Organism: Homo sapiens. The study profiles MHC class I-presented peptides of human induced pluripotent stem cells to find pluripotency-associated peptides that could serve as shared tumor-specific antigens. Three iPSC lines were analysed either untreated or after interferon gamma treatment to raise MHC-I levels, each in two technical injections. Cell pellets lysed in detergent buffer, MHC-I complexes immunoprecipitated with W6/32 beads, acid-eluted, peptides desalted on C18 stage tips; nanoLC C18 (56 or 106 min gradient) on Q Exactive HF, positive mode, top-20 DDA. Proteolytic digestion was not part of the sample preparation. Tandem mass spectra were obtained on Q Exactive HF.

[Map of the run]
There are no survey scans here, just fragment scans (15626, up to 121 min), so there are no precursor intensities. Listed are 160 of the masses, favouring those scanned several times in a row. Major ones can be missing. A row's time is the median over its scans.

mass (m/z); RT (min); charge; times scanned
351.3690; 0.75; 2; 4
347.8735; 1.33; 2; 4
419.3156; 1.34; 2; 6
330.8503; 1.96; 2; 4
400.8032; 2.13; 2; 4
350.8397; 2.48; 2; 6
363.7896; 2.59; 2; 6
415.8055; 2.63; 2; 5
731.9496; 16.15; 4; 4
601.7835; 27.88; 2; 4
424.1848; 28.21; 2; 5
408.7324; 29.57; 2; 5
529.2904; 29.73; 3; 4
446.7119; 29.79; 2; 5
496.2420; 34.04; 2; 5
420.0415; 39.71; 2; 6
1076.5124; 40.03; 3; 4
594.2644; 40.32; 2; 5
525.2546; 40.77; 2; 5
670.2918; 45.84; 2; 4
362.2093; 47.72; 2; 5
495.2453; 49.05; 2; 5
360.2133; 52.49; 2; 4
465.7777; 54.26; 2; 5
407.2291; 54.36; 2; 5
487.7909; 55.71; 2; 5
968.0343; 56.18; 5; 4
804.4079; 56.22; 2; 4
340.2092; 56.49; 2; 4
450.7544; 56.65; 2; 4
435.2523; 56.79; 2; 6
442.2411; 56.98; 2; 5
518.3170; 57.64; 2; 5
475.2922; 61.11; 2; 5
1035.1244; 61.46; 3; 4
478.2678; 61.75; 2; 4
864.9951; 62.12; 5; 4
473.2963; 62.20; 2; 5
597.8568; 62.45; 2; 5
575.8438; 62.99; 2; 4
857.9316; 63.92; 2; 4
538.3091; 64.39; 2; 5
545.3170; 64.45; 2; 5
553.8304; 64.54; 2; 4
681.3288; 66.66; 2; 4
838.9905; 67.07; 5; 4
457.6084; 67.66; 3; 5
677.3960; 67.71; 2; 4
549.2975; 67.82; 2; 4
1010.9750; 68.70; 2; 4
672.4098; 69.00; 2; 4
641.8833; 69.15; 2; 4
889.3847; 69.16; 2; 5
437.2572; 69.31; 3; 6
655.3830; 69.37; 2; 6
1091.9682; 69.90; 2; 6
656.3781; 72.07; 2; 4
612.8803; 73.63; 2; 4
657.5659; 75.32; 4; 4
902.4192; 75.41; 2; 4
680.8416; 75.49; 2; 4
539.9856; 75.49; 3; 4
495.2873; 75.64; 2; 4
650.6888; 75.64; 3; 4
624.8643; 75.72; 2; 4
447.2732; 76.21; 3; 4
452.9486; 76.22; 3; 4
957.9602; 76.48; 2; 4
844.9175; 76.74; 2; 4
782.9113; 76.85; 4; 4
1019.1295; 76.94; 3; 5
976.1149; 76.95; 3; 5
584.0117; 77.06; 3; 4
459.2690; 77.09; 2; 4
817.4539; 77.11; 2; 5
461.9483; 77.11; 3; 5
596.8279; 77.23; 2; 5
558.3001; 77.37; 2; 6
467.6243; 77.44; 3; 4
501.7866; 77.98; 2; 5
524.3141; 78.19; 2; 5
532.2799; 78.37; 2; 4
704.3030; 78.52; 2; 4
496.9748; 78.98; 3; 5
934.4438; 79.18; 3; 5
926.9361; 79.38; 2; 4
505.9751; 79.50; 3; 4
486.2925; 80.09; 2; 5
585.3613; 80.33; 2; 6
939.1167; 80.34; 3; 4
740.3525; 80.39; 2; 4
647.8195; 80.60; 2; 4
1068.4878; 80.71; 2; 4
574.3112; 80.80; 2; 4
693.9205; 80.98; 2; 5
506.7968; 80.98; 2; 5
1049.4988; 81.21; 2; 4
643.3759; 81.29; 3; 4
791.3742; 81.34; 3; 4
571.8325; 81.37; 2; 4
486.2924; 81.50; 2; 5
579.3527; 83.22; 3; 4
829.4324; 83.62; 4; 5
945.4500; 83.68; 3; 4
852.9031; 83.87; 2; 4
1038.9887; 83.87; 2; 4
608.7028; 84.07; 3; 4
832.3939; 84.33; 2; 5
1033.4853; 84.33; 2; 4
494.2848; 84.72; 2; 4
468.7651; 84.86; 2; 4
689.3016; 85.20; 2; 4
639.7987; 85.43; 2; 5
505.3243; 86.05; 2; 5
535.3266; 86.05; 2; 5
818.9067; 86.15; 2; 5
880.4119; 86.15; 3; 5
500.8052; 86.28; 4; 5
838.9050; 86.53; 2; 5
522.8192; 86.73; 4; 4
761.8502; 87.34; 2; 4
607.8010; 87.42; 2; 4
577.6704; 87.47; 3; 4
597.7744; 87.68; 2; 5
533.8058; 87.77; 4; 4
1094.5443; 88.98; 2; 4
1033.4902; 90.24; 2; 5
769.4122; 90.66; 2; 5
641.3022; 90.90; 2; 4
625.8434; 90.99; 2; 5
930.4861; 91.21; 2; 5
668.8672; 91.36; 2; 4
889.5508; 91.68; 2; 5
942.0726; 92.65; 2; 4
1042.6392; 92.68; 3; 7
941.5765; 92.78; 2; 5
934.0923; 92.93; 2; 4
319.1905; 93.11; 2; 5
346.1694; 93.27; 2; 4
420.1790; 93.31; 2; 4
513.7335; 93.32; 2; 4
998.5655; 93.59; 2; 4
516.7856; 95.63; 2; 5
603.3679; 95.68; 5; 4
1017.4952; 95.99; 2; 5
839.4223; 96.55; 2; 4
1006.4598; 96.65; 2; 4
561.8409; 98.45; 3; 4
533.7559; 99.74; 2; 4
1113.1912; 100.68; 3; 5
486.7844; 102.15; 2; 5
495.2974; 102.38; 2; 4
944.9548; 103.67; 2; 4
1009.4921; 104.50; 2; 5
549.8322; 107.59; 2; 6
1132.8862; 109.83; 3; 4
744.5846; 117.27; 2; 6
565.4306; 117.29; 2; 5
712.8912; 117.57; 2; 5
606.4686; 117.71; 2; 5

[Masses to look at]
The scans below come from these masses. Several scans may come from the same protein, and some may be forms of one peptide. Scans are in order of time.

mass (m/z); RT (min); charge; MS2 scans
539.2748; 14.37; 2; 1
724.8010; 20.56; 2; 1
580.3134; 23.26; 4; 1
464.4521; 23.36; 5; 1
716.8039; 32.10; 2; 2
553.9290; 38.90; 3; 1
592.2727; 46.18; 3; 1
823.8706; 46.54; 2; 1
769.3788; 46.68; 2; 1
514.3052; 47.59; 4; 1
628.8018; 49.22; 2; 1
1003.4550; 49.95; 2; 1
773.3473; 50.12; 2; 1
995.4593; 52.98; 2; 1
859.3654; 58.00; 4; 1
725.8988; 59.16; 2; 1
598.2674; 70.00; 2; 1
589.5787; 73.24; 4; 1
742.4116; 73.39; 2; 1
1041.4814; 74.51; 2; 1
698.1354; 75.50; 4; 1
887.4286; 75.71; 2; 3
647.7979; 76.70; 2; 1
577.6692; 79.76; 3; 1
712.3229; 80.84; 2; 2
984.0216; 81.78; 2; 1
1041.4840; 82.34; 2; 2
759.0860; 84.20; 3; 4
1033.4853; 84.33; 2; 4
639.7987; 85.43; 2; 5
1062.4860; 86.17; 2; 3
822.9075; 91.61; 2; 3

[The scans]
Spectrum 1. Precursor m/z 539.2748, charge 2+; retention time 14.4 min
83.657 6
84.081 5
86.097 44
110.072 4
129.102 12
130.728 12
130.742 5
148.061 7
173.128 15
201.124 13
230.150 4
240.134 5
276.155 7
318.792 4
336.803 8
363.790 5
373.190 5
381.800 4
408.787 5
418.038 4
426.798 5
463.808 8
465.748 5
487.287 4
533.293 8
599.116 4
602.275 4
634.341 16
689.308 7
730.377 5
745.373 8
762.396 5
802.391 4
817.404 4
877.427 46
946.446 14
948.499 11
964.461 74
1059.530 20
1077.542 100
Fragment ions: 148.061 (y1+ +E) | 276.155 (y2+ +K) | 533.293 (y4+ +KE) | 634.341 (y5+ +T) | 762.396 (y6+ +Q) | 877.427 (y7+ +D) | 964.461 (y8+ +S) | 201.124 (b2+ +LS) | 802.391 (b7+) | 465.748 (b8++ +K) | 745.373 (y6-NH3+) | 373.190 (y6-NH3++) | 946.446 (y8-H2O+) | 173.128 (a2+) | 1077.542 (parent+) | 230.150 (internal TK) | 487.287 (internal TKEK) | 84.081 (immonium K-NH3) | 86.097 (immonium L/I)
First choice: LSDQTKEKE, probability 0.99
Protein: Single-stranded DNA-binding protein, mitochondrial (SSBP1, Q04837)

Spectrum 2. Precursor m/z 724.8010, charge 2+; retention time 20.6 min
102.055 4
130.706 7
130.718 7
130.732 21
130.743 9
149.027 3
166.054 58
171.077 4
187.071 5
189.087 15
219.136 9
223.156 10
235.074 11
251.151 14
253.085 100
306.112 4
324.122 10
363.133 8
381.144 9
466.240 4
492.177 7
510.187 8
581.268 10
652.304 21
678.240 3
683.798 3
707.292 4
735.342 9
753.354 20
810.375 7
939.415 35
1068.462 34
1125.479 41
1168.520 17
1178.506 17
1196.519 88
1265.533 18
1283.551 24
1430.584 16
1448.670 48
Fragment ions: 166.054 (y1+ +M(ox)) | 253.085 (y2+ +S) | 324.122 (y3+ +A) | 381.144 (y4+ +G) | 510.187 (y5+ +E) | 251.151 (b2+ +HI) | 466.240 (b4+ +SQ) | 581.268 (b5+ +D) | 652.304 (b6+ +A) | 753.354 (b7+ +T) | 810.375 (b8+ +G) | 939.415 (b9+ +E) | 1068.462 (b10+ +E) | 1125.479 (b11+ +G) | 1196.519 (b12+ +A) | 1283.551 (b13+ +S) | 189.087 (y2-CH4SO+) | 235.074 (y2-H2O+) | 306.112 (y3-H2O+) | 363.133 (y4-H2O+) | 492.177 (y5-H2O+) | 678.240 (y7-H2O+) | 735.342 (b7-H2O+) | 1178.506 (b12-H2O+) | 1265.533 (b13-H2O+) | 223.156 (a2+) | 1168.520 (a12+) | 187.071 (internal DA) | 102.055 (immonium E)
First choice: HISQDATGEEGASM(ox), probability 0.99
Protein: 60S ribosomal export protein NMD3 (NMD3, Q96D46)

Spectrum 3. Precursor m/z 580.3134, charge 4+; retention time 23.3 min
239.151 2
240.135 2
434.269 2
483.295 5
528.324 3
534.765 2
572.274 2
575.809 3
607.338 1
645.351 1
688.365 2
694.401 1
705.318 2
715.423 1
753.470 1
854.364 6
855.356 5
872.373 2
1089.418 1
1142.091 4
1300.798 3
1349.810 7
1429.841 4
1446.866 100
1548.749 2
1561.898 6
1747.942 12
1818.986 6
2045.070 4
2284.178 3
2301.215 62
Fragment ions: 528.324 (y4+) | 753.470 (y6+ +PK) | 1349.810 (y12+) | 1446.866 (y13+ +P) | 1561.898 (y14+ +D) | 1747.942 (y16+ +GE) | 1818.986 (y17+ +A) | 872.373 (b8+) | 1429.841 (y13-NH3+) | 715.423 (y13-NH3++) | 239.151 (b2-H2O+) | 240.135 (b2-NH3+) | 854.364 (b8-H2O+) | 1548.749 (b15-NH3+) | 575.809 (parent-H2O++++)
First choice: QKENAGEDPGLARQAPKPRKQ, probability 0.90
Protein: Dermcidin (DCD, P81605)

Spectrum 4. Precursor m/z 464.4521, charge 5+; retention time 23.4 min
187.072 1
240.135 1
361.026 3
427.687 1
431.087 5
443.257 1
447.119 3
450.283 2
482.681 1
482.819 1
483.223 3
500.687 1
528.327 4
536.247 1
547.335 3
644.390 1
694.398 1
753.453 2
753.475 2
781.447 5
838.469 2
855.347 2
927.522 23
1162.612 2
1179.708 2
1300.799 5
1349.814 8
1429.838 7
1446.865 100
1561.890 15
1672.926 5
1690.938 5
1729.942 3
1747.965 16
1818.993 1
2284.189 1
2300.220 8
The same neutral mass as scan 3, in a different charge state and at about the same time. Shared peaks include that scan's y4+, y6+, y12+, y13+, y14+, y16+ and y17+.
Fragment ions: 528.327 (y4+) | 753.475 (y6+ +PK) | 1179.708 (y10+) | 1349.814 (y12+ +GL) | 1446.865 (y13+ +P) | 1561.890 (y14+ +D) | 781.447 (y14++) | 1690.938 (y15+ +E) | 1747.965 (y16+ +G) | 1818.993 (y17+ +A) | 1429.838 (y13-NH3+) | 1672.926 (y15-H2O+) | 1729.942 (y16-H2O+) | 240.135 (b2-NH3+) | 483.223 (b4-NH3+) | 855.347 (b8-NH3+) | 427.687 (b8-H2O++) | 187.072 (internal GE)
First choice: QKENAGEDPGLARQAPKPRKQ, probability 0.90
Protein: Dermcidin (DCD, P81605)

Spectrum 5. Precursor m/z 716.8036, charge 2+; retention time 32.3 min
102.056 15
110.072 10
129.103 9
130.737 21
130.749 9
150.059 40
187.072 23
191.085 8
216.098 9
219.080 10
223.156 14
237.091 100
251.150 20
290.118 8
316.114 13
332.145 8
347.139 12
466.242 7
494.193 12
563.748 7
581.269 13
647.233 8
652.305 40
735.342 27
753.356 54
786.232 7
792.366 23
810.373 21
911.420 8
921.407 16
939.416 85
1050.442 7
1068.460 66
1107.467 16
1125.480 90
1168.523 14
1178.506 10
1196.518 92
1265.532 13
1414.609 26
Relative to scan 2, the neutral mass is about 15.99 Da lighter. Recurring here: scan 2's b5+, b6+, b7+, b8+, b9+, b10+, b11+ and b12+. Moved by the same mass: that scan's y1+ to 150.059, y2+ to 237.091, y5+ to 494.193.
Fragment ions: 150.059 (y1+ +M) | 237.091 (y2+ +S) | 494.193 (y5+ +EGA) | 251.150 (b2+ +HI) | 466.242 (b4+ +SQ) | 581.269 (b5+ +D) | 652.305 (b6+ +A) | 753.356 (b7+ +T) | 810.373 (b8+ +G) | 939.416 (b9+ +E) | 1068.460 (b10+ +E) | 1125.480 (b11+ +G) | 1196.518 (b12+ +A) | 219.080 (y2-H2O+) | 290.118 (y3-H2O+) | 347.139 (y4-H2O+) | 735.342 (b7-H2O+) | 792.366 (b8-H2O+) | 921.407 (b9-H2O+) | 1050.442 (b10-H2O+) | 1107.467 (b11-H2O+) | 1178.506 (b12-H2O+) | 1265.532 (b13-H2O+) | 223.156 (a2+) | 911.420 (a9+) | 1168.523 (a12+) | 187.072 (internal DA) | 216.098 (internal SQ) | 316.114 (internal GEE) | 102.056 (immonium E) | 110.072 (immonium H)
First choice: HISQDATGEEGASM, probability 0.99
Protein: 60S ribosomal export protein NMD3 (NMD3, Q96D46)

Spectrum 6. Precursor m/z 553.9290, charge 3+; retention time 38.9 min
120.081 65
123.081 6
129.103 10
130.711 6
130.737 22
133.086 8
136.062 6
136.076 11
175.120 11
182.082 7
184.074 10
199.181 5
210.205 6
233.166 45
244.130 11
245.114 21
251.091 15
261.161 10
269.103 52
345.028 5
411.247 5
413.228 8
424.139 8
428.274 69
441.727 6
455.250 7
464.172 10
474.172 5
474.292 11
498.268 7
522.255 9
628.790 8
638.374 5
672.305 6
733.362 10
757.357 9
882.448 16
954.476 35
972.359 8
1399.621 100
Fragment ions: 175.120 (y1+ +R) | 428.274 (y3+ +PR) | 954.476 (y9+) | 1399.621 (y14+) | 261.161 (b2+ +FL) | 411.247 (y3-NH3+) | 233.166 (a2+) | 120.081 (immonium F)
First choice: FLGSGEDGEGAPDPRR, probability 0.90
Protein: Striatin-4 (STRN4, Q9NRL3)

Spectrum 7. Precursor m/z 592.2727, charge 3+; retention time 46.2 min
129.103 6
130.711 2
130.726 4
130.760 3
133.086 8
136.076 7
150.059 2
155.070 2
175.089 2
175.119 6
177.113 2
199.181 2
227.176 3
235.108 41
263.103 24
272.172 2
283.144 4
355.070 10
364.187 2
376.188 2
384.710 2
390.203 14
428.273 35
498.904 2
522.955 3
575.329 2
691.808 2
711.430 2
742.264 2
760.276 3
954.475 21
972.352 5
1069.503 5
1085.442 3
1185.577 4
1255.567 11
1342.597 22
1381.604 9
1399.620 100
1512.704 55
Compared with scan 6, the neutral mass is about 115.03 Da heavier. Shared peaks include scan 6's y1+, y3+, y9+ and y14+. Moved by the same mass: that scan's b2+ to 376.188 (b3+ here).
Fragment ions: 175.119 (y1+ +R) | 428.273 (y3+ +PR) | 384.710 (y7++) | 954.475 (y9+ +GE) | 1069.503 (y10+ +D) | 1255.567 (y12+ +GE) | 1342.597 (y13+ +S) | 1399.620 (y14+ +G) | 1512.704 (y15+ +L) | 263.103 (b2+ +DF) | 376.188 (b3+ +L) | 1381.604 (y14-H2O+) | 235.108 (a2+)
First choice: DFLGSGEDGEGAPDPRR, probability 0.99
Protein: Striatin-4 (STRN4, Q9NRL3)

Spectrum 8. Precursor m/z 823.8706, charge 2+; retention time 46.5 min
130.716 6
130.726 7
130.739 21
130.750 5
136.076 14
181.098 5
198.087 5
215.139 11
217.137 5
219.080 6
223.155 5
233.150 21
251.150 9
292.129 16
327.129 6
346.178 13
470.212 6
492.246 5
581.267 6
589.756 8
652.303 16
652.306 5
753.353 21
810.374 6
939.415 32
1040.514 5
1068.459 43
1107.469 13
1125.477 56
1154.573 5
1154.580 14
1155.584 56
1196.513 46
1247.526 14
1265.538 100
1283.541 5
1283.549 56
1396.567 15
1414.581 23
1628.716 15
Against scan 5, the neutral mass is about 214.13 Da heavier. Shared peaks include scan 5's b5+, b6+, b7+, b8+, b9+, b10+, b11+ and b12+.
Fragment ions: 233.150 (y2+ +LT) | 251.150 (b2+ +HI) | 581.267 (b5+ +SQD) | 652.306 (b6+ +A) | 753.353 (b7+ +T) | 810.374 (b8+ +G) | 939.415 (b9+ +E) | 470.212 (b9++) | 1068.459 (b10+ +E) | 1125.477 (b11+ +G) | 1196.513 (b12+ +A) | 1283.549 (b13+ +S) | 1414.581 (b14+ +M) | 215.139 (y2-H2O+) | 346.178 (y3-H2O+) | 1107.469 (b11-H2O+) | 589.756 (b12-H2O++) | 1265.538 (b13-H2O+) | 223.155 (a2+) | 219.080 (internal SM)
First choice: HISQDATGEEGASMLT, probability 0.99
Protein: 60S ribosomal export protein NMD3 (NMD3, Q96D46)

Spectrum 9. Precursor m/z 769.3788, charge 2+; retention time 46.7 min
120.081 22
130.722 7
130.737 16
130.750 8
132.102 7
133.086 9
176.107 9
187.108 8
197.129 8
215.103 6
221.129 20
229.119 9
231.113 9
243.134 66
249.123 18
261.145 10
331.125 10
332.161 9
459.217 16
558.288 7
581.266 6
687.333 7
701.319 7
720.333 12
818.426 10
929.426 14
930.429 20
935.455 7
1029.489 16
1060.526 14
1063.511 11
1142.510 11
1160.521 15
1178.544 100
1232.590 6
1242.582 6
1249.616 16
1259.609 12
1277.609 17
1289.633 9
Fragment ions: none made
First choice: not identified

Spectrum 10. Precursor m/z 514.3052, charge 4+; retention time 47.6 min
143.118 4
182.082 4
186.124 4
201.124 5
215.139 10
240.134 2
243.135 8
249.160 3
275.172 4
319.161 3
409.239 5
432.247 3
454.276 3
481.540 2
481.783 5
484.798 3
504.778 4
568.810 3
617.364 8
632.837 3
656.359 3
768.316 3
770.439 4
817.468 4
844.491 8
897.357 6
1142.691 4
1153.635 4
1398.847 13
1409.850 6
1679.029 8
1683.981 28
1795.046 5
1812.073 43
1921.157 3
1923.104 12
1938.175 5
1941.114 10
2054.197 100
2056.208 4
Fragment ions: 319.161 (y3+ +GKD) | 432.247 (y4+ +L) | 617.364 (y6+ +GK) | 844.491 (y9+ +GGL) | 1142.691 (y12+ +KAV) | 1398.847 (y15+ +GAK) | 1683.981 (y18+ +GLD) | 1812.073 (y19+ +K) | 1941.114 (y20+ +E) | 243.135 (b2+ +LE) | 656.359 (b6+) | 1921.157 (b20+) | 770.439 (y8-NH3+) | 1795.046 (y19-NH3+) | 1923.104 (y20-H2O+) | 215.139 (a2+) | 2054.197 (parent+) | 186.124 (internal KG)
First choice: LEKGLDGAKKAVGGLGKLGKD, probability 0.99
Protein: Dermcidin (DCD, P81605)

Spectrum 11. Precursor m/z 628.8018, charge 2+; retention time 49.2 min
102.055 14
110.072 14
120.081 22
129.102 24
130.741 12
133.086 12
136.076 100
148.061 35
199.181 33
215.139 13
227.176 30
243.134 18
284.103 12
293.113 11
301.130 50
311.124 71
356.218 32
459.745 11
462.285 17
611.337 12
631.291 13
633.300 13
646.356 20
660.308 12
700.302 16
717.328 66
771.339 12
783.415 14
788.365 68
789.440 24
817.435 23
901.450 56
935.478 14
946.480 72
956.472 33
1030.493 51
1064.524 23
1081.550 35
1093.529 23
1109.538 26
Fragment ions: 148.061 (y1+ +E) | 311.124 (y2+ +Y) | 956.472 (y7+) | 1093.529 (y8+ +H) | 301.130 (b2+ +YH) | 817.435 (b6+) | 946.480 (b7+ +E) | 1109.538 (b8+ +Y) | 293.113 (y2-H2O+) | 789.440 (a6+) | 1081.550 (a8+) | 215.139 (internal LE-CO) | 243.134 (internal LE) | 102.055 (immonium E) | 110.072 (immonium H) | 120.081 (immonium F) | 136.076 (immonium Y)
First choice: YHKQFLEYE, probability 0.99
Protein: Ubiquitin carboxyl-terminal hydrolase 22 (USP22, Q9UPT9)

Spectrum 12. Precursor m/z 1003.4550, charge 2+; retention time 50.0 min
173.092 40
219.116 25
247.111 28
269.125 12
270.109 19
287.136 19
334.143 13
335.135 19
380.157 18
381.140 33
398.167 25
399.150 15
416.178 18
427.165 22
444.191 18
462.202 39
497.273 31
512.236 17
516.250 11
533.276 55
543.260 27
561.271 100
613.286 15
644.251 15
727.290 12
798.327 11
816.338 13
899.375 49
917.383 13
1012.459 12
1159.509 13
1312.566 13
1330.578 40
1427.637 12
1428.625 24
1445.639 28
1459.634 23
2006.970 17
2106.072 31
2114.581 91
Fragment ions: 173.092 (y2+ +GP) | 287.136 (y3+ +N) | 416.178 (y4+ +E) | 1445.639 (y14+) | 247.111 (b2+ +M(ox)V) | 334.143 (b3+ +S) | 462.202 (b5+ +AG) | 561.271 (b6+ +V) | 269.125 (y3-H2O+) | 270.109 (y3-NH3+) | 398.167 (y4-H2O+) | 399.150 (y4-NH3+) | 512.236 (y5-NH3+) | 613.286 (y6-NH3+) | 1330.578 (y13-H2O+) | 1427.637 (y14-H2O+) | 1428.625 (y14-NH3+) | 444.191 (b5-H2O+) | 497.273 (b6-CH4SO+) | 543.260 (b6-H2O+) | 1459.634 (b15-H2O+) | 219.116 (a2+) | 533.276 (a6+) | 644.251 (internal PNSSEE)
First choice: M(ox)VSAGVPNSSEETATIENGP, probability 0.90
Protein: Endogenous retrovirus group K member 6 Rec protein (ERVK-6, Q69383) (or a close relative)

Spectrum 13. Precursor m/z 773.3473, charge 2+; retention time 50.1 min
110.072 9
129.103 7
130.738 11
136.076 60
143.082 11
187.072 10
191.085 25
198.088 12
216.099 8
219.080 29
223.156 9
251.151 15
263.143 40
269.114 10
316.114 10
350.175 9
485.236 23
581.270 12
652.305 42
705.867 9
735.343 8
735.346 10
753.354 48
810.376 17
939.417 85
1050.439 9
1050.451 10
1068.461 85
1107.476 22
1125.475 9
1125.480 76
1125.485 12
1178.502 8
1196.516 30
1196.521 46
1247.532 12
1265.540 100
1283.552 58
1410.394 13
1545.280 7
Compared with scan 8, this peptide measures about 101.05 Da lighter. Recurring here: scan 8's b6+, b7+, b8+, b9+, b10+, b11+, b12+ and b13+.
Fragment ions: 263.143 (y2+ +ML) | 350.175 (y3+ +S) | 251.151 (b2+ +HI) | 581.270 (b5+ +SQD) | 652.305 (b6+ +A) | 753.354 (b7+ +T) | 810.376 (b8+ +G) | 939.417 (b9+ +E) | 1068.461 (b10+ +E) | 1125.480 (b11+ +G) | 1196.516 (b12+ +A) | 1283.552 (b13+ +S) | 735.343 (b7-H2O+) | 1050.451 (b10-H2O+) | 1107.476 (b11-H2O+) | 1178.502 (b12-H2O+) | 1265.540 (b13-H2O+) | 223.156 (a2+) | 187.072 (internal DA) | 191.085 (internal SM-CO) | 198.088 (internal SQ-H2O) | 216.099 (internal SQ) | 219.080 (internal SM) | 316.114 (internal GEE) | 110.072 (immonium H)
First choice: HISQDATGEEGASML, probability 0.99
Protein: 60S ribosomal export protein NMD3 (NMD3, Q96D46)

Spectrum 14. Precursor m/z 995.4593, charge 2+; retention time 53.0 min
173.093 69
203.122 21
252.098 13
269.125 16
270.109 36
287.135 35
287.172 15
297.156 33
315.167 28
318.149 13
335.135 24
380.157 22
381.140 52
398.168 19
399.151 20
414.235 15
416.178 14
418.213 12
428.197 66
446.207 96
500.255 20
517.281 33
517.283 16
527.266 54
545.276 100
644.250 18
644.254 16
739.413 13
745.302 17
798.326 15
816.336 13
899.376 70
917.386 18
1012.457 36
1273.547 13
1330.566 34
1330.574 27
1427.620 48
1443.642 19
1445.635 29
Compared with scan 12, this peptide measures about 15.99 Da lighter. Shared peaks include that scan's y2+, y3+, y4+ and y14+. Shifted by that mass: that scan's b3+ to 318.149, b5+ to 446.207, b6+ to 545.276.
Fragment ions: 173.093 (y2+ +GP) | 287.135 (y3+ +N) | 416.178 (y4+ +E) | 1445.635 (y14+) | 318.149 (b3+ +MVS) | 446.207 (b5+ +AG) | 545.276 (b6+ +V) | 269.125 (y3-H2O+) | 270.109 (y3-NH3+) | 398.168 (y4-H2O+) | 399.151 (y4-NH3+) | 1330.574 (y13-H2O+) | 1427.620 (y14-H2O+) | 428.197 (b5-H2O+) | 527.266 (b6-H2O+) | 1443.642 (b15-H2O+) | 203.122 (a2+) | 418.213 (a5+) | 517.281 (a6+) | 315.167 (internal VSAG) | 644.254 (internal PNSSEE)
First choice: MVSAGVPNSSEETATIENGP, probability 0.90
Protein: Endogenous retrovirus group K member 6 Rec protein (ERVK-6, Q69383) (or a close relative)

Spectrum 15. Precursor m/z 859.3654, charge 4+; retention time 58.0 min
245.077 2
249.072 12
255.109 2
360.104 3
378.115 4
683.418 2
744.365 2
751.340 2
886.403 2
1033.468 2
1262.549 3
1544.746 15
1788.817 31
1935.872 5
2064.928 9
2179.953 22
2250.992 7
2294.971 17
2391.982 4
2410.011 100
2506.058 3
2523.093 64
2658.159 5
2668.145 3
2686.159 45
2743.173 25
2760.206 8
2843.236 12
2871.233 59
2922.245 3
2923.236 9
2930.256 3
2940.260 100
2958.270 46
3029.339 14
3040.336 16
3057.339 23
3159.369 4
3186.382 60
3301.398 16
Fragment ions: none made
First choice: not identified

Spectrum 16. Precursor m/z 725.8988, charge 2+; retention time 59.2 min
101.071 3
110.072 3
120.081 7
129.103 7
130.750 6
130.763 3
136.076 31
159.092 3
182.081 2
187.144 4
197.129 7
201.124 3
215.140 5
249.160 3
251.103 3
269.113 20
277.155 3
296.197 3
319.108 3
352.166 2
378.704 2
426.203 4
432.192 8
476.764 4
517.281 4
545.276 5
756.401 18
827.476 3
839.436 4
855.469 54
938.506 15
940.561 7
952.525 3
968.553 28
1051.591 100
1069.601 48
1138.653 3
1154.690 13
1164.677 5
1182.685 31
Fragment ions: 269.113 (y2+ +YS) | 756.401 (b8+) | 378.704 (b8++) | 855.469 (b9+ +V) | 968.553 (b10+ +I) | 1069.601 (b11+ +T) | 1182.685 (b12+ +I) | 251.103 (y2-H2O+) | 1051.591 (b11-H2O+) | 1164.677 (b12-H2O+) | 827.476 (a9+) | 940.561 (a10+) | 1154.690 (a12+) | 187.144 (internal IT-CO) | 197.129 (internal IT-H2O) | 215.140 (internal IT) | 249.160 (internal IY-CO) | 277.155 (internal IY) | 136.076 (immonium Y)
First choice: LVRGGGSEVITIYS, probability 0.90
Protein: Solute carrier family 12 member 6 (SLC12A6, Q9UHW9)

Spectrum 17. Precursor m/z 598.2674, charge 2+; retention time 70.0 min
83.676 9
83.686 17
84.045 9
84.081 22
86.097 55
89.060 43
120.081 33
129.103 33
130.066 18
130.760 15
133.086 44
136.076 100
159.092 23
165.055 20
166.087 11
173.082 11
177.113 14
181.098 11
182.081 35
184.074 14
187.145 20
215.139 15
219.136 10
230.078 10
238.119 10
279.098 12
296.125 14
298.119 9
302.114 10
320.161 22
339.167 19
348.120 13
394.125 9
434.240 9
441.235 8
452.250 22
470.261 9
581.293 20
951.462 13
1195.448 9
Fragment ions: 182.081 (y1+ +Y) | 296.125 (y2+ +N) | 470.261 (b5+) | 279.098 (y2-NH3+) | 394.125 (y3-NH3+) | 238.119 (b3-H2O+) | 339.167 (b4-H2O+) | 452.250 (b5-H2O+) | 581.293 (b6-H2O+) | 187.145 (internal TL-CO) | 215.139 (internal TL) | 230.078 (internal DN) | 302.114 (internal WD) | 441.235 (internal PTLE) | 84.045 (immonium E-H2O) | 86.097 (immonium L/I) | 136.076 (immonium Y) | 159.092 (immonium W)
First choice: TGPTLEWDNY, probability 0.90
Protein: E3 SUMO-protein ligase RanBP2 (RANBP2, P49792) (or a close relative)

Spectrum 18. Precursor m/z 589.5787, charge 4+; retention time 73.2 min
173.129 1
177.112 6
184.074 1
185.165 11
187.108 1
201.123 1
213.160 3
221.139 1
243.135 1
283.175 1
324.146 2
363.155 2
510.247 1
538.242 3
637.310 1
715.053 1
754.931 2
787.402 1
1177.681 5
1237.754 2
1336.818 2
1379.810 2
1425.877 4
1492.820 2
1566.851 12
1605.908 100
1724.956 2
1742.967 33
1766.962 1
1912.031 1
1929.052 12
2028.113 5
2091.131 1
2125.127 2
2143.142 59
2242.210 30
Fragment ions: 1379.810 (y12+) | 754.931 (y13++ +E) | 1605.908 (y14+ +P) | 1742.967 (y15+ +H) | 1929.052 (y16+ +W) | 2028.113 (y17+ +V) | 2143.142 (y18+ +D) | 715.053 (y18+++) | 2242.210 (y19+ +V) | 213.160 (b2+ +IV) | 1724.956 (y15-H2O+) | 1912.031 (y16-NH3+) | 2125.127 (y18-H2O+) | 185.165 (a2+) | 173.129 (internal SL-CO) | 201.123 (internal SL) | 243.135 (internal EL) | 324.146 (internal WH) | 538.242 (internal DVWH)
First choice: IVDVWHPELTPQQRRSLPAI, probability 0.90
Protein: Aspartyl/asparaginyl beta-hydroxylase (ASPH, Q12797)

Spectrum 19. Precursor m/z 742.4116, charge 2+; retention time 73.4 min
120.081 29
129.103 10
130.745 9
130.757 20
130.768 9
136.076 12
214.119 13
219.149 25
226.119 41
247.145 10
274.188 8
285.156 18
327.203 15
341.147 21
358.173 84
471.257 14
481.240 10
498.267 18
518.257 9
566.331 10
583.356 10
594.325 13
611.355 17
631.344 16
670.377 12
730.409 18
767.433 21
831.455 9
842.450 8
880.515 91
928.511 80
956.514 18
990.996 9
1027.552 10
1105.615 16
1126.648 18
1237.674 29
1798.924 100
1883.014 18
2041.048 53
Fragment ions: 358.173 (y3+ +PQN) | 471.257 (y4+ +L) | 1027.552 (y9+) | 1237.674 (y11+ +PL) | 247.145 (b2+ +FV) | 1126.648 (b10+) | 341.147 (y3-NH3+) | 219.149 (a2+) | 120.081 (immonium F)
First choice: FVPLKELADLPQN, probability 0.90
Protein: CDKN2A-interacting protein (CDKN2AIP, Q9NXV6)

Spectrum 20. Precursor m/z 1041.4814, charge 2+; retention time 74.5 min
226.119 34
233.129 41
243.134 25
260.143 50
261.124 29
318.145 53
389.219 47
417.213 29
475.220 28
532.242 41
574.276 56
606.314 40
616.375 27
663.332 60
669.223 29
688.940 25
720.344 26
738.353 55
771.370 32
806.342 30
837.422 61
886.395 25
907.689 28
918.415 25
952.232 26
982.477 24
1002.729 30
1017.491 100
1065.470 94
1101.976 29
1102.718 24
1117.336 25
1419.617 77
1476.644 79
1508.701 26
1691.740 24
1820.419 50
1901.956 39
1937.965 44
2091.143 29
Fragment ions: 606.314 (y5+) | 663.332 (y6+ +G) | 1017.491 (y10+) | 260.143 (b2+ +MK) | 771.370 (b7+) | 918.415 (b8+ +M(ox)) | 1065.470 (b9+ +F) | 1419.617 (b13+) | 1476.644 (b14+ +G) | 226.119 (internal AGP) | 318.145 (internal GPY) | 417.213 (internal GPYV) | 475.220 (internal PYVD)
First choice: MKPAVDEM(ox)FPEGAGPYVDL, probability 0.90
Protein: COP9 signalosome complex subunit 9 (COPS9, Q8WXC6)

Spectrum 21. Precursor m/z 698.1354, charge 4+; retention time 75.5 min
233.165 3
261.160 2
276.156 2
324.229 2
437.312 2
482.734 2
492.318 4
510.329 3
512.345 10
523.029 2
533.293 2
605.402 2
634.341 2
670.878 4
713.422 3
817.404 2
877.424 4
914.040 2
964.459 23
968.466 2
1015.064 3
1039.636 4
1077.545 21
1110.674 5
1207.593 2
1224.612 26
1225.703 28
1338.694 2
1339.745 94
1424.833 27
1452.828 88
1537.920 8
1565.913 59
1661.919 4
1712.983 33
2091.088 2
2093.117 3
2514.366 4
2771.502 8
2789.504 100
Against scan 1, the neutral mass is about 1711.98 Da heavier. Shared peaks include scan 1's y2+, y4+, y5+, y7+ and y8+. Shifted by that mass: scan 1's b7+ to 2514.366 (b22+ here).
Fragment ions: 276.156 (y2+ +KE) | 533.293 (y4+ +KE) | 634.341 (y5+ +T) | 877.424 (y7+ +DQ) | 964.459 (y8+ +S) | 482.734 (y8++) | 1077.545 (y9+ +L) | 1224.612 (y10+ +F) | 1039.636 (b9+) | 1110.674 (b10+ +A) | 1225.703 (b11+ +D) | 1339.745 (b12+ +N) | 1452.828 (b13+ +I) | 1565.913 (b14+ +I) | 1712.983 (b15+ +F) | 2514.366 (b22+) | 1207.593 (y10-NH3+) | 1424.833 (a13+) | 1537.920 (a14+) | 2789.504 (parent+) | 233.165 (internal IF-CO) | 261.160 (internal IF)
First choice: VRRQATTIIADNIIFLSDQTKEKE, probability 0.99
Protein: Single-stranded DNA-binding protein, mitochondrial (SSBP1, Q04837)

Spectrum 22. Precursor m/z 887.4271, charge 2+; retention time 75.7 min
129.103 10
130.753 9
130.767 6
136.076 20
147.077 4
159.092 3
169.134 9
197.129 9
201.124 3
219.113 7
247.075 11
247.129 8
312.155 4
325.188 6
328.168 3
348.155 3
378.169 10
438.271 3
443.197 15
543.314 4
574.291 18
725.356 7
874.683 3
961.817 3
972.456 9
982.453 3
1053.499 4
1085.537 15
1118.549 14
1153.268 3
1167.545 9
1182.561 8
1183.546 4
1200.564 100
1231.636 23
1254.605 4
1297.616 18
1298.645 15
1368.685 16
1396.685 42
Fragment ions: 247.129 (y2+ +DL) | 378.169 (y3+ +M) | 574.291 (y5+ +PV) | 1298.645 (y11+) | 219.113 (b2+ +FA) | 348.155 (b3+ +E) | 972.456 (b8+) | 1085.537 (b9+ +L) | 1200.564 (b10+ +D) | 1297.616 (b11+ +P) | 1396.685 (b12+ +V) | 1182.561 (b10-H2O+) | 1183.546 (b10-NH3+) | 1368.685 (a12+) | 169.134 (internal PV-CO) | 197.129 (internal PV) | 247.075 (internal MD) | 312.155 (internal DPV) | 328.168 (internal PVM) | 443.197 (internal DPVM) | 725.356 (internal PRQDLD)
First choice: FAEQPRQDLDPVMDL, probability 0.99
Protein: Sorting nexin-18 (SNX18, Q96RF0)

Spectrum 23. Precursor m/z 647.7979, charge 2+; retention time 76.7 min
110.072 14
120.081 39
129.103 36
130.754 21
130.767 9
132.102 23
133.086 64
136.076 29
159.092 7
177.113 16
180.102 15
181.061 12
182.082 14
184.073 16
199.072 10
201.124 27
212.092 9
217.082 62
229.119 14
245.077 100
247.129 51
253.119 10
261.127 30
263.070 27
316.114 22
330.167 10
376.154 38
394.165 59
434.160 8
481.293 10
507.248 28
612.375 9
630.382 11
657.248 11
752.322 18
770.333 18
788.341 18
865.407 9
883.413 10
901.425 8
Fragment ions: 132.102 (y1+ +L) | 247.129 (y2+ +D) | 394.165 (y3+ +M(ox)) | 507.248 (y4+ +L) | 245.077 (b2+ +DE) | 316.114 (b3+ +A) | 788.341 (b9+) | 901.425 (b10+ +L) | 229.119 (y2-H2O+) | 330.167 (y3-CH4SO+) | 376.154 (y3-H2O+) | 657.248 (b8-H2O+) | 770.333 (b9-H2O+) | 883.413 (b10-H2O+) | 217.082 (a2+) | 261.127 (internal LM(ox)) | 263.070 (internal M(ox)D)
First choice: DEAGGSTGLLM(ox)DL, probability 0.99
Protein: COP9 signalosome complex subunit 9 (COPS9, Q8WXC6)

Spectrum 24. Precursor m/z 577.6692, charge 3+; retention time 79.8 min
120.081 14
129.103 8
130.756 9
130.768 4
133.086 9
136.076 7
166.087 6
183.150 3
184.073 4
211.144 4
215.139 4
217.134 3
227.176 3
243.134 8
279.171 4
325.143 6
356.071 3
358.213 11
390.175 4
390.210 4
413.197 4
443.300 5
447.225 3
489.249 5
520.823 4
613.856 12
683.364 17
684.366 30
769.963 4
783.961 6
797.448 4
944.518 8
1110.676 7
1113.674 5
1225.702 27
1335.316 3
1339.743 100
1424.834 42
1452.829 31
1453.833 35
Compared with scan 21, this peptide measures about 1058.53 Da lighter. Shared peaks include that scan's b10+, b11+, b12+ and b13+. Shifted by that mass: scan 21's y10+ to 166.087 (y1+ here).
Fragment ions: 166.087 (y1+ +F) | 279.171 (y2+ +I) | 1110.676 (b10+) | 1225.702 (b11+ +D) | 1339.743 (b12+ +N) | 1452.829 (b13+ +I) | 120.081 (b2-NH3++) | 1424.834 (a13+) | 1453.833 (b13+ 13C)
First choice: VRRQATTIIADNIIF, probability 0.90
Protein: Single-stranded DNA-binding protein, mitochondrial (SSBP1, Q04837)

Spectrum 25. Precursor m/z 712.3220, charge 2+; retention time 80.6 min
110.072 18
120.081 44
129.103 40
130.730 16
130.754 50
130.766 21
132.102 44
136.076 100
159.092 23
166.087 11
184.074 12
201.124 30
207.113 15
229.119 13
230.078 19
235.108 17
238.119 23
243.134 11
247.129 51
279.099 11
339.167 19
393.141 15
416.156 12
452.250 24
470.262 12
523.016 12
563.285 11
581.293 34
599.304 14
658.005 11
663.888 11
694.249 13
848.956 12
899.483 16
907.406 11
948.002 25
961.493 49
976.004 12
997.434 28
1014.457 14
Fragment ions: 132.102 (y1+ +L) | 247.129 (y2+ +D) | 470.262 (b5+) | 599.304 (b6+ +E) | 1014.457 (b9+ +WDN) | 229.119 (y2-H2O+) | 238.119 (b3-H2O+) | 339.167 (b4-H2O+) | 452.250 (b5-H2O+) | 581.293 (b6-H2O+) | 997.434 (b9-NH3+) | 230.078 (internal DN) | 243.134 (internal LE) | 279.099 (internal YD) | 393.141 (internal DNY) | 416.156 (internal WDN) | 136.076 (immonium Y) | 159.092 (immonium W)
First choice: TGPTLEWDNYDL, probability 0.90
Protein: E3 SUMO-protein ligase RanBP2 (RANBP2, P49792) (or a close relative)

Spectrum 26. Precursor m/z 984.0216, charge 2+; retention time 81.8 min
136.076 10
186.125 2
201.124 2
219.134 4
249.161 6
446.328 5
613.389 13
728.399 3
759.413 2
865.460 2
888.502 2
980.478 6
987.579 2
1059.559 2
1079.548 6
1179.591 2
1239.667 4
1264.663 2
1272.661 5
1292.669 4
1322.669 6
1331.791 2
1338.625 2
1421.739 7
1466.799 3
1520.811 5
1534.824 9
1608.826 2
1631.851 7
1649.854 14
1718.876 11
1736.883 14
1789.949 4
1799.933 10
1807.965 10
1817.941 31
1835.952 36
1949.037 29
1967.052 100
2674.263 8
Fragment ions: 888.502 (y8+) | 987.579 (y9+ +V) | 1239.667 (y11+ +HD) | 1466.799 (y14+ +GAV) | 728.399 (b8+) | 865.460 (b9+ +H) | 980.478 (b10+ +D) | 1079.548 (b11+ +V) | 1322.669 (b13+ +KD) | 1421.739 (b14+ +V) | 1534.824 (b15+ +L) | 1649.854 (b16+ +D) | 1736.883 (b17+ +S) | 1835.952 (b18+ +V) | 759.413 (b15-NH3++) | 1631.851 (b16-H2O+) | 1718.876 (b17-H2O+) | 1817.941 (b18-H2O+) | 1807.965 (a18+) | 1967.052 (parent+) | 186.125 (internal GK)
First choice: ESVGKGAVHDVKDVLDSVL, probability 0.99
Protein: Dermcidin (DCD, P81605)

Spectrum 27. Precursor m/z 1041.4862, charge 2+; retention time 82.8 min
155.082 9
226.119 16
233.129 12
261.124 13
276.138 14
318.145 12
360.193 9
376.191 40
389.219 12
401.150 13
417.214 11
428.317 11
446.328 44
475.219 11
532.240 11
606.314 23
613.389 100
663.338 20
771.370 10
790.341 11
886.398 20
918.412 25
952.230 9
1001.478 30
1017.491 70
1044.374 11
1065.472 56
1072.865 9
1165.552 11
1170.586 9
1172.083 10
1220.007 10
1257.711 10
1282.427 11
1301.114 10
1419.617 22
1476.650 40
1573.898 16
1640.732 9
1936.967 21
Same precursor as scan 20, but 8 min later. Shared peaks include that scan's b7+, b8+, b9+, b13+, b14+, y5+, y6+ and y10+.
Fragment ions: 606.314 (y5+) | 663.338 (y6+ +G) | 1017.491 (y10+) | 771.370 (b7+) | 918.412 (b8+ +M(ox)) | 1065.472 (b9+ +F) | 1419.617 (b13+) | 1476.650 (b14+ +G) | 1001.478 (b9-CH4SO+) | 226.119 (internal AGP) | 318.145 (internal GPY) | 360.193 (internal PYV) | 417.214 (internal GPYV) | 475.219 (internal PYVD)
First choice: MKPAVDEM(ox)FPEGAGPYVDL, probability 0.55; M(ox)KPAVDEMFPEGAGPYVDL, probability 0.35
Protein: COP9 signalosome complex subunit 9 (COPS9, Q8WXC6)

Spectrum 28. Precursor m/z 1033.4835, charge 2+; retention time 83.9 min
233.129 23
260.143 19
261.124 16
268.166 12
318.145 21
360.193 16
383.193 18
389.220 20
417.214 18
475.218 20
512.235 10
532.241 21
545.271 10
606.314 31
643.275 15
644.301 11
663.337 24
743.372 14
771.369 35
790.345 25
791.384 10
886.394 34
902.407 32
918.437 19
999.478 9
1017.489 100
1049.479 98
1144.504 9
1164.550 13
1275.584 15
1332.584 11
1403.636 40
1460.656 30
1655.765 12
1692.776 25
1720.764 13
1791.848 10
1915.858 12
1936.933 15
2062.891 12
Compared with scan 20, the neutral mass is about 16.00 Da lighter. Recurring here: that scan's b2+, b7+, y5+, y6+ and y10+. Moved by the same mass: that scan's b8+ to 902.407, b9+ to 1049.479, b13+ to 1403.636, b14+ to 1460.656.
Fragment ions: 606.314 (y5+) | 663.337 (y6+ +G) | 791.384 (y8+ +GA) | 1017.489 (y10+ +PE) | 1164.550 (y11+ +F) | 260.143 (b2+ +MK) | 771.369 (b7+) | 902.407 (b8+ +M) | 1049.479 (b9+ +F) | 1275.584 (b11+ +PE) | 1332.584 (b12+ +G) | 1403.636 (b13+ +A) | 1460.656 (b14+ +G) | 1720.764 (b16+ +PY) | 999.478 (y10-H2O+) | 743.372 (a7+) | 1692.776 (a16+) | 233.129 (internal PY-CO) | 261.124 (internal PY) | 268.166 (internal PAV) | 318.145 (internal GPY) | 360.193 (internal PYV) | 383.193 (internal PAVD) | 417.214 (internal GPYV) | 475.218 (internal PYVD) | 512.235 (internal PAVDE) | 643.275 (internal PAVDEM)
First choice: MKPAVDEMFPEGAGPYVDL, probability 0.99
Protein: COP9 signalosome complex subunit 9 (COPS9, Q8WXC6)

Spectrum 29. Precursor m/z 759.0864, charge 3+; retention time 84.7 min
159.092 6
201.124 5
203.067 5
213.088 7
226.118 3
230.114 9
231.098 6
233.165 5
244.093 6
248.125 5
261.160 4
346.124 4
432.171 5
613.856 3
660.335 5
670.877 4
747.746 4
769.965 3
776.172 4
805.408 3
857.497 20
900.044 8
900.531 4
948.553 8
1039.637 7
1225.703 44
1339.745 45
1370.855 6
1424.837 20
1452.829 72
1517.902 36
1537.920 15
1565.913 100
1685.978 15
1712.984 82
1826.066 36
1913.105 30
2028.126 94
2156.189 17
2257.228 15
Relative to scan 21, the neutral mass is about 514.28 Da lighter. Recurring here: that scan's b9+, b11+, b12+, b13+, b14+ and b15+.
Fragment ions: 248.125 (y2+ +QT) | 1039.637 (b9+) | 1225.703 (b11+ +AD) | 1339.745 (b12+ +N) | 1452.829 (b13+ +I) | 1565.913 (b14+ +I) | 1712.984 (b15+ +F) | 1826.066 (b16+ +L) | 1913.105 (b17+ +S) | 2028.126 (b18+ +D) | 2156.189 (b19+ +Q) | 230.114 (y2-H2O+) | 231.098 (y2-NH3+) | 346.124 (y3-NH3+) | 432.171 (y4-H2O+) | 805.408 (y7-H2O+) | 1424.837 (a13+) | 1537.920 (a14+) | 201.124 (internal LS) | 203.067 (internal SD) | 233.165 (internal IF-CO) | 244.093 (internal DQ) | 261.160 (internal IF)
First choice: VRRQATTIIADNIIFLSDQT, probability 0.99
Protein: Single-stranded DNA-binding protein, mitochondrial (SSBP1, Q04837)

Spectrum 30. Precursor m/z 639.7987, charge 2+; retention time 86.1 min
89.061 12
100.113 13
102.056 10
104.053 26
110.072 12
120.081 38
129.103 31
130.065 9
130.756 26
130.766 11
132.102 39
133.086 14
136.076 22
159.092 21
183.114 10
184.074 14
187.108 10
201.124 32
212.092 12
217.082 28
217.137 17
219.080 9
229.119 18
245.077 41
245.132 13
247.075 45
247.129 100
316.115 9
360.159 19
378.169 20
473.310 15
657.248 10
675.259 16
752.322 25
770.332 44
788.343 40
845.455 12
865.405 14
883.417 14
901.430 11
Against scan 23, the neutral mass is about 16.00 Da lighter. The peaks in common include scan 23's b2+, b3+, b9+, b10+, y1+ and y2+. Shifted by that mass: scan 23's y3+ to 378.169.
Fragment ions: 132.102 (y1+ +L) | 247.129 (y2+ +D) | 378.169 (y3+ +M) | 245.077 (b2+ +DE) | 316.115 (b3+ +A) | 675.259 (b8+) | 788.343 (b9+ +L) | 901.430 (b10+ +L) | 229.119 (y2-H2O+) | 360.159 (y3-H2O+) | 657.248 (b8-H2O+) | 770.332 (b9-H2O+) | 883.417 (b10-H2O+) | 217.082 (a2+) | 217.137 (internal LM-CO) | 219.080 (internal MD-CO) | 245.132 (internal LM) | 247.075 (internal MD) | 102.056 (immonium E) | 104.053 (immonium M)
First choice: DEAGGSTGLLMDL, probability 0.99
Protein: COP9 signalosome complex subunit 9 (COPS9, Q8WXC6)

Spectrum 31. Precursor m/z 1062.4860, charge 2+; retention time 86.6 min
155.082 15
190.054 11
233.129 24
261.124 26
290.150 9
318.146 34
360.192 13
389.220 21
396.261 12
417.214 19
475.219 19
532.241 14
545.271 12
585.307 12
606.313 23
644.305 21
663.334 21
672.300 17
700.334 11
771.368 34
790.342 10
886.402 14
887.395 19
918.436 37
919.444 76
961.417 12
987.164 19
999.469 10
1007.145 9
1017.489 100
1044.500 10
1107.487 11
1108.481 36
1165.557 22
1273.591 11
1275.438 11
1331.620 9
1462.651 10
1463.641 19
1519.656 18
Against scan 20, the neutral mass is about 42.01 Da heavier. Recurring here: scan 20's y5+, y6+ and y10+. Moved by the same mass: that scan's b9+ to 1107.487.
Fragment ions: 606.313 (y5+) | 663.334 (y6+ +G) | 1017.489 (y10+) | 190.054 (b1+ +(ac)-M(ox)) | 318.146 (b2+ +K) | 585.307 (b5+ +PAV) | 700.334 (b6+ +D) | 1107.487 (b9+ +EMF) | 290.150 (a2+) | 360.192 (internal PYV) | 396.261 (internal KPAV) | 417.214 (internal GPYV) | 475.219 (internal PYVD)
First choice: (ac)-M(ox)KPAVDEMFPEGAGPYVDL, probability 0.90
Protein: COP9 signalosome complex subunit 9 (COPS9, Q8WXC6)

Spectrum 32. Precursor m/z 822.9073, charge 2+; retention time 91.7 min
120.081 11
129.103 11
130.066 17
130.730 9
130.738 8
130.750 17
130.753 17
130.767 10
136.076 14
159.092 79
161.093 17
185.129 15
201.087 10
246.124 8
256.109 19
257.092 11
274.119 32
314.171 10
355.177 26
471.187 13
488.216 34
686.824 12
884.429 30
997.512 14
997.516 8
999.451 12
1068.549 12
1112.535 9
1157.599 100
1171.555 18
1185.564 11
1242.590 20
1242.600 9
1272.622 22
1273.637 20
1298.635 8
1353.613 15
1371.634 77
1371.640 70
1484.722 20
Fragment ions: 161.093 (y2+ +AA) | 1157.599 (y11+) | 1272.622 (y12+ +D) | 274.119 (b2+ +WS) | 488.216 (b4+ +VD) | 1171.555 (b10+) | 1242.590 (b11+ +A) | 1371.634 (b12+ +E) | 1484.722 (b13+ +L) | 256.109 (b2-H2O+) | 355.177 (b3-H2O+) | 1353.613 (b12-H2O+) | 246.124 (a2+) | 185.129 (internal LA) | 201.087 (internal AE) | 314.171 (internal AEL) | 159.092 (immonium W)
First choice: WSVDPLDRAMAELAA, probability 0.99
Protein: Gelsolin (GSN, P06396)

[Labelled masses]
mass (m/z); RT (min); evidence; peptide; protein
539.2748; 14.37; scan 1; LSDQTKEKE; SSBP1
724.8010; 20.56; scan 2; HISQDATGEEGASM(ox); NMD3
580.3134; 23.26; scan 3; QKENAGEDPGLARQAPKPRKQ; DCD
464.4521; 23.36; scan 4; QKENAGEDPGLARQAPKPRKQ; DCD
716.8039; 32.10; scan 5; HISQDATGEEGASM; NMD3
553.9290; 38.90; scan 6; FLGSGEDGEGAPDPRR; STRN4
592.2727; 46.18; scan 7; DFLGSGEDGEGAPDPRR; STRN4
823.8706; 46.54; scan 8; HISQDATGEEGASMLT; NMD3
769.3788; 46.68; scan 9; unknown; -
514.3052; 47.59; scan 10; LEKGLDGAKKAVGGLGKLGKD; DCD
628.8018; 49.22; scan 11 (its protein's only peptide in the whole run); YHKQFLEYE; USP22 (rests on one peptide)
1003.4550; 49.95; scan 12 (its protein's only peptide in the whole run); M(ox)VSAGVPNSSEETATIENGP; ERVK-6 (or a close relative) (rests on one peptide)
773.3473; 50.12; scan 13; HISQDATGEEGASML; NMD3
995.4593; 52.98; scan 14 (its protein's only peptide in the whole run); MVSAGVPNSSEETATIENGP; ERVK-6 (or a close relative) (rests on one peptide)
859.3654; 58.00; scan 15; unknown; -
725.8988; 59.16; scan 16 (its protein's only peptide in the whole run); LVRGGGSEVITIYS; SLC12A6 (rests on one peptide)
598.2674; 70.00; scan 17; TGPTLEWDNY; RANBP2 (or a close relative)
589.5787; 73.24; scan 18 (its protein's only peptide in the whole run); IVDVWHPELTPQQRRSLPAI; ASPH (rests on one peptide)
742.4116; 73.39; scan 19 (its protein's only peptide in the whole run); FVPLKELADLPQN; CDKN2AIP (rests on one peptide)
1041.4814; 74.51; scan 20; MKPAVDEM(ox)FPEGAGPYVDL; COPS9
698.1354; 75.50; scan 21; VRRQATTIIADNIIFLSDQTKEKE; SSBP1
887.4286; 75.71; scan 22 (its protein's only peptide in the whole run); FAEQPRQDLDPVMDL; SNX18 (rests on one peptide)
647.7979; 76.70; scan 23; DEAGGSTGLLM(ox)DL; COPS9
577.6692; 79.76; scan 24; VRRQATTIIADNIIF; SSBP1
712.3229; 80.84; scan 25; TGPTLEWDNYDL; RANBP2 (or a close relative)
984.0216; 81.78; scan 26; ESVGKGAVHDVKDVLDSVL; DCD
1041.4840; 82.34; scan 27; MKPAVDEM(ox)FPEGAGPYVDL (site uncertain); COPS9
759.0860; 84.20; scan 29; VRRQATTIIADNIIFLSDQT; SSBP1
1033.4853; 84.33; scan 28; MKPAVDEMFPEGAGPYVDL; COPS9
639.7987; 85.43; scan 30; DEAGGSTGLLMDL; COPS9
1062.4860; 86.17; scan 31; (ac)-M(ox)KPAVDEMFPEGAGPYVDL; COPS9
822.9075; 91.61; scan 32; WSVDPLDRAMAELAA; GSN

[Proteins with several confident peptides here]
- Scans 1, 21, 24 and 29: 4 peptides of Single-stranded DNA-binding protein, mitochondrial (SSBP1, Q04837). These scans cover residues 125-148 of its 148 residues.
- Scans 2, 5, 8 and 13: 3 peptides of 60S ribosomal export protein NMD3 (NMD3, Q96D46). These scans cover residues 488-503 of its 503 residues.
- Scans 3, 4, 10 and 26: 3 peptides of Dermcidin (DCD, P81605). These scans cover residues 41-61, 66-86 and 92-110 of its 110 residues.
- Scans 6 and 7: 2 peptides of Striatin-4 (STRN4, Q9NRL3). These scans cover residues 320-336 of its 753 residues.
- Scans 17 and 25: 2 peptides of E3 SUMO-protein ligase RanBP2 (RANBP2, P49792). These scans cover residues 2218-2229 of its 3224 residues. Each could also come from a close relative.
- Scans 20, 23, 27, 28, 30 and 31: 2 peptides of COP9 signalosome complex subunit 9 (COPS9, Q8WXC6). These scans cover residues 1-32 of its 57 residues.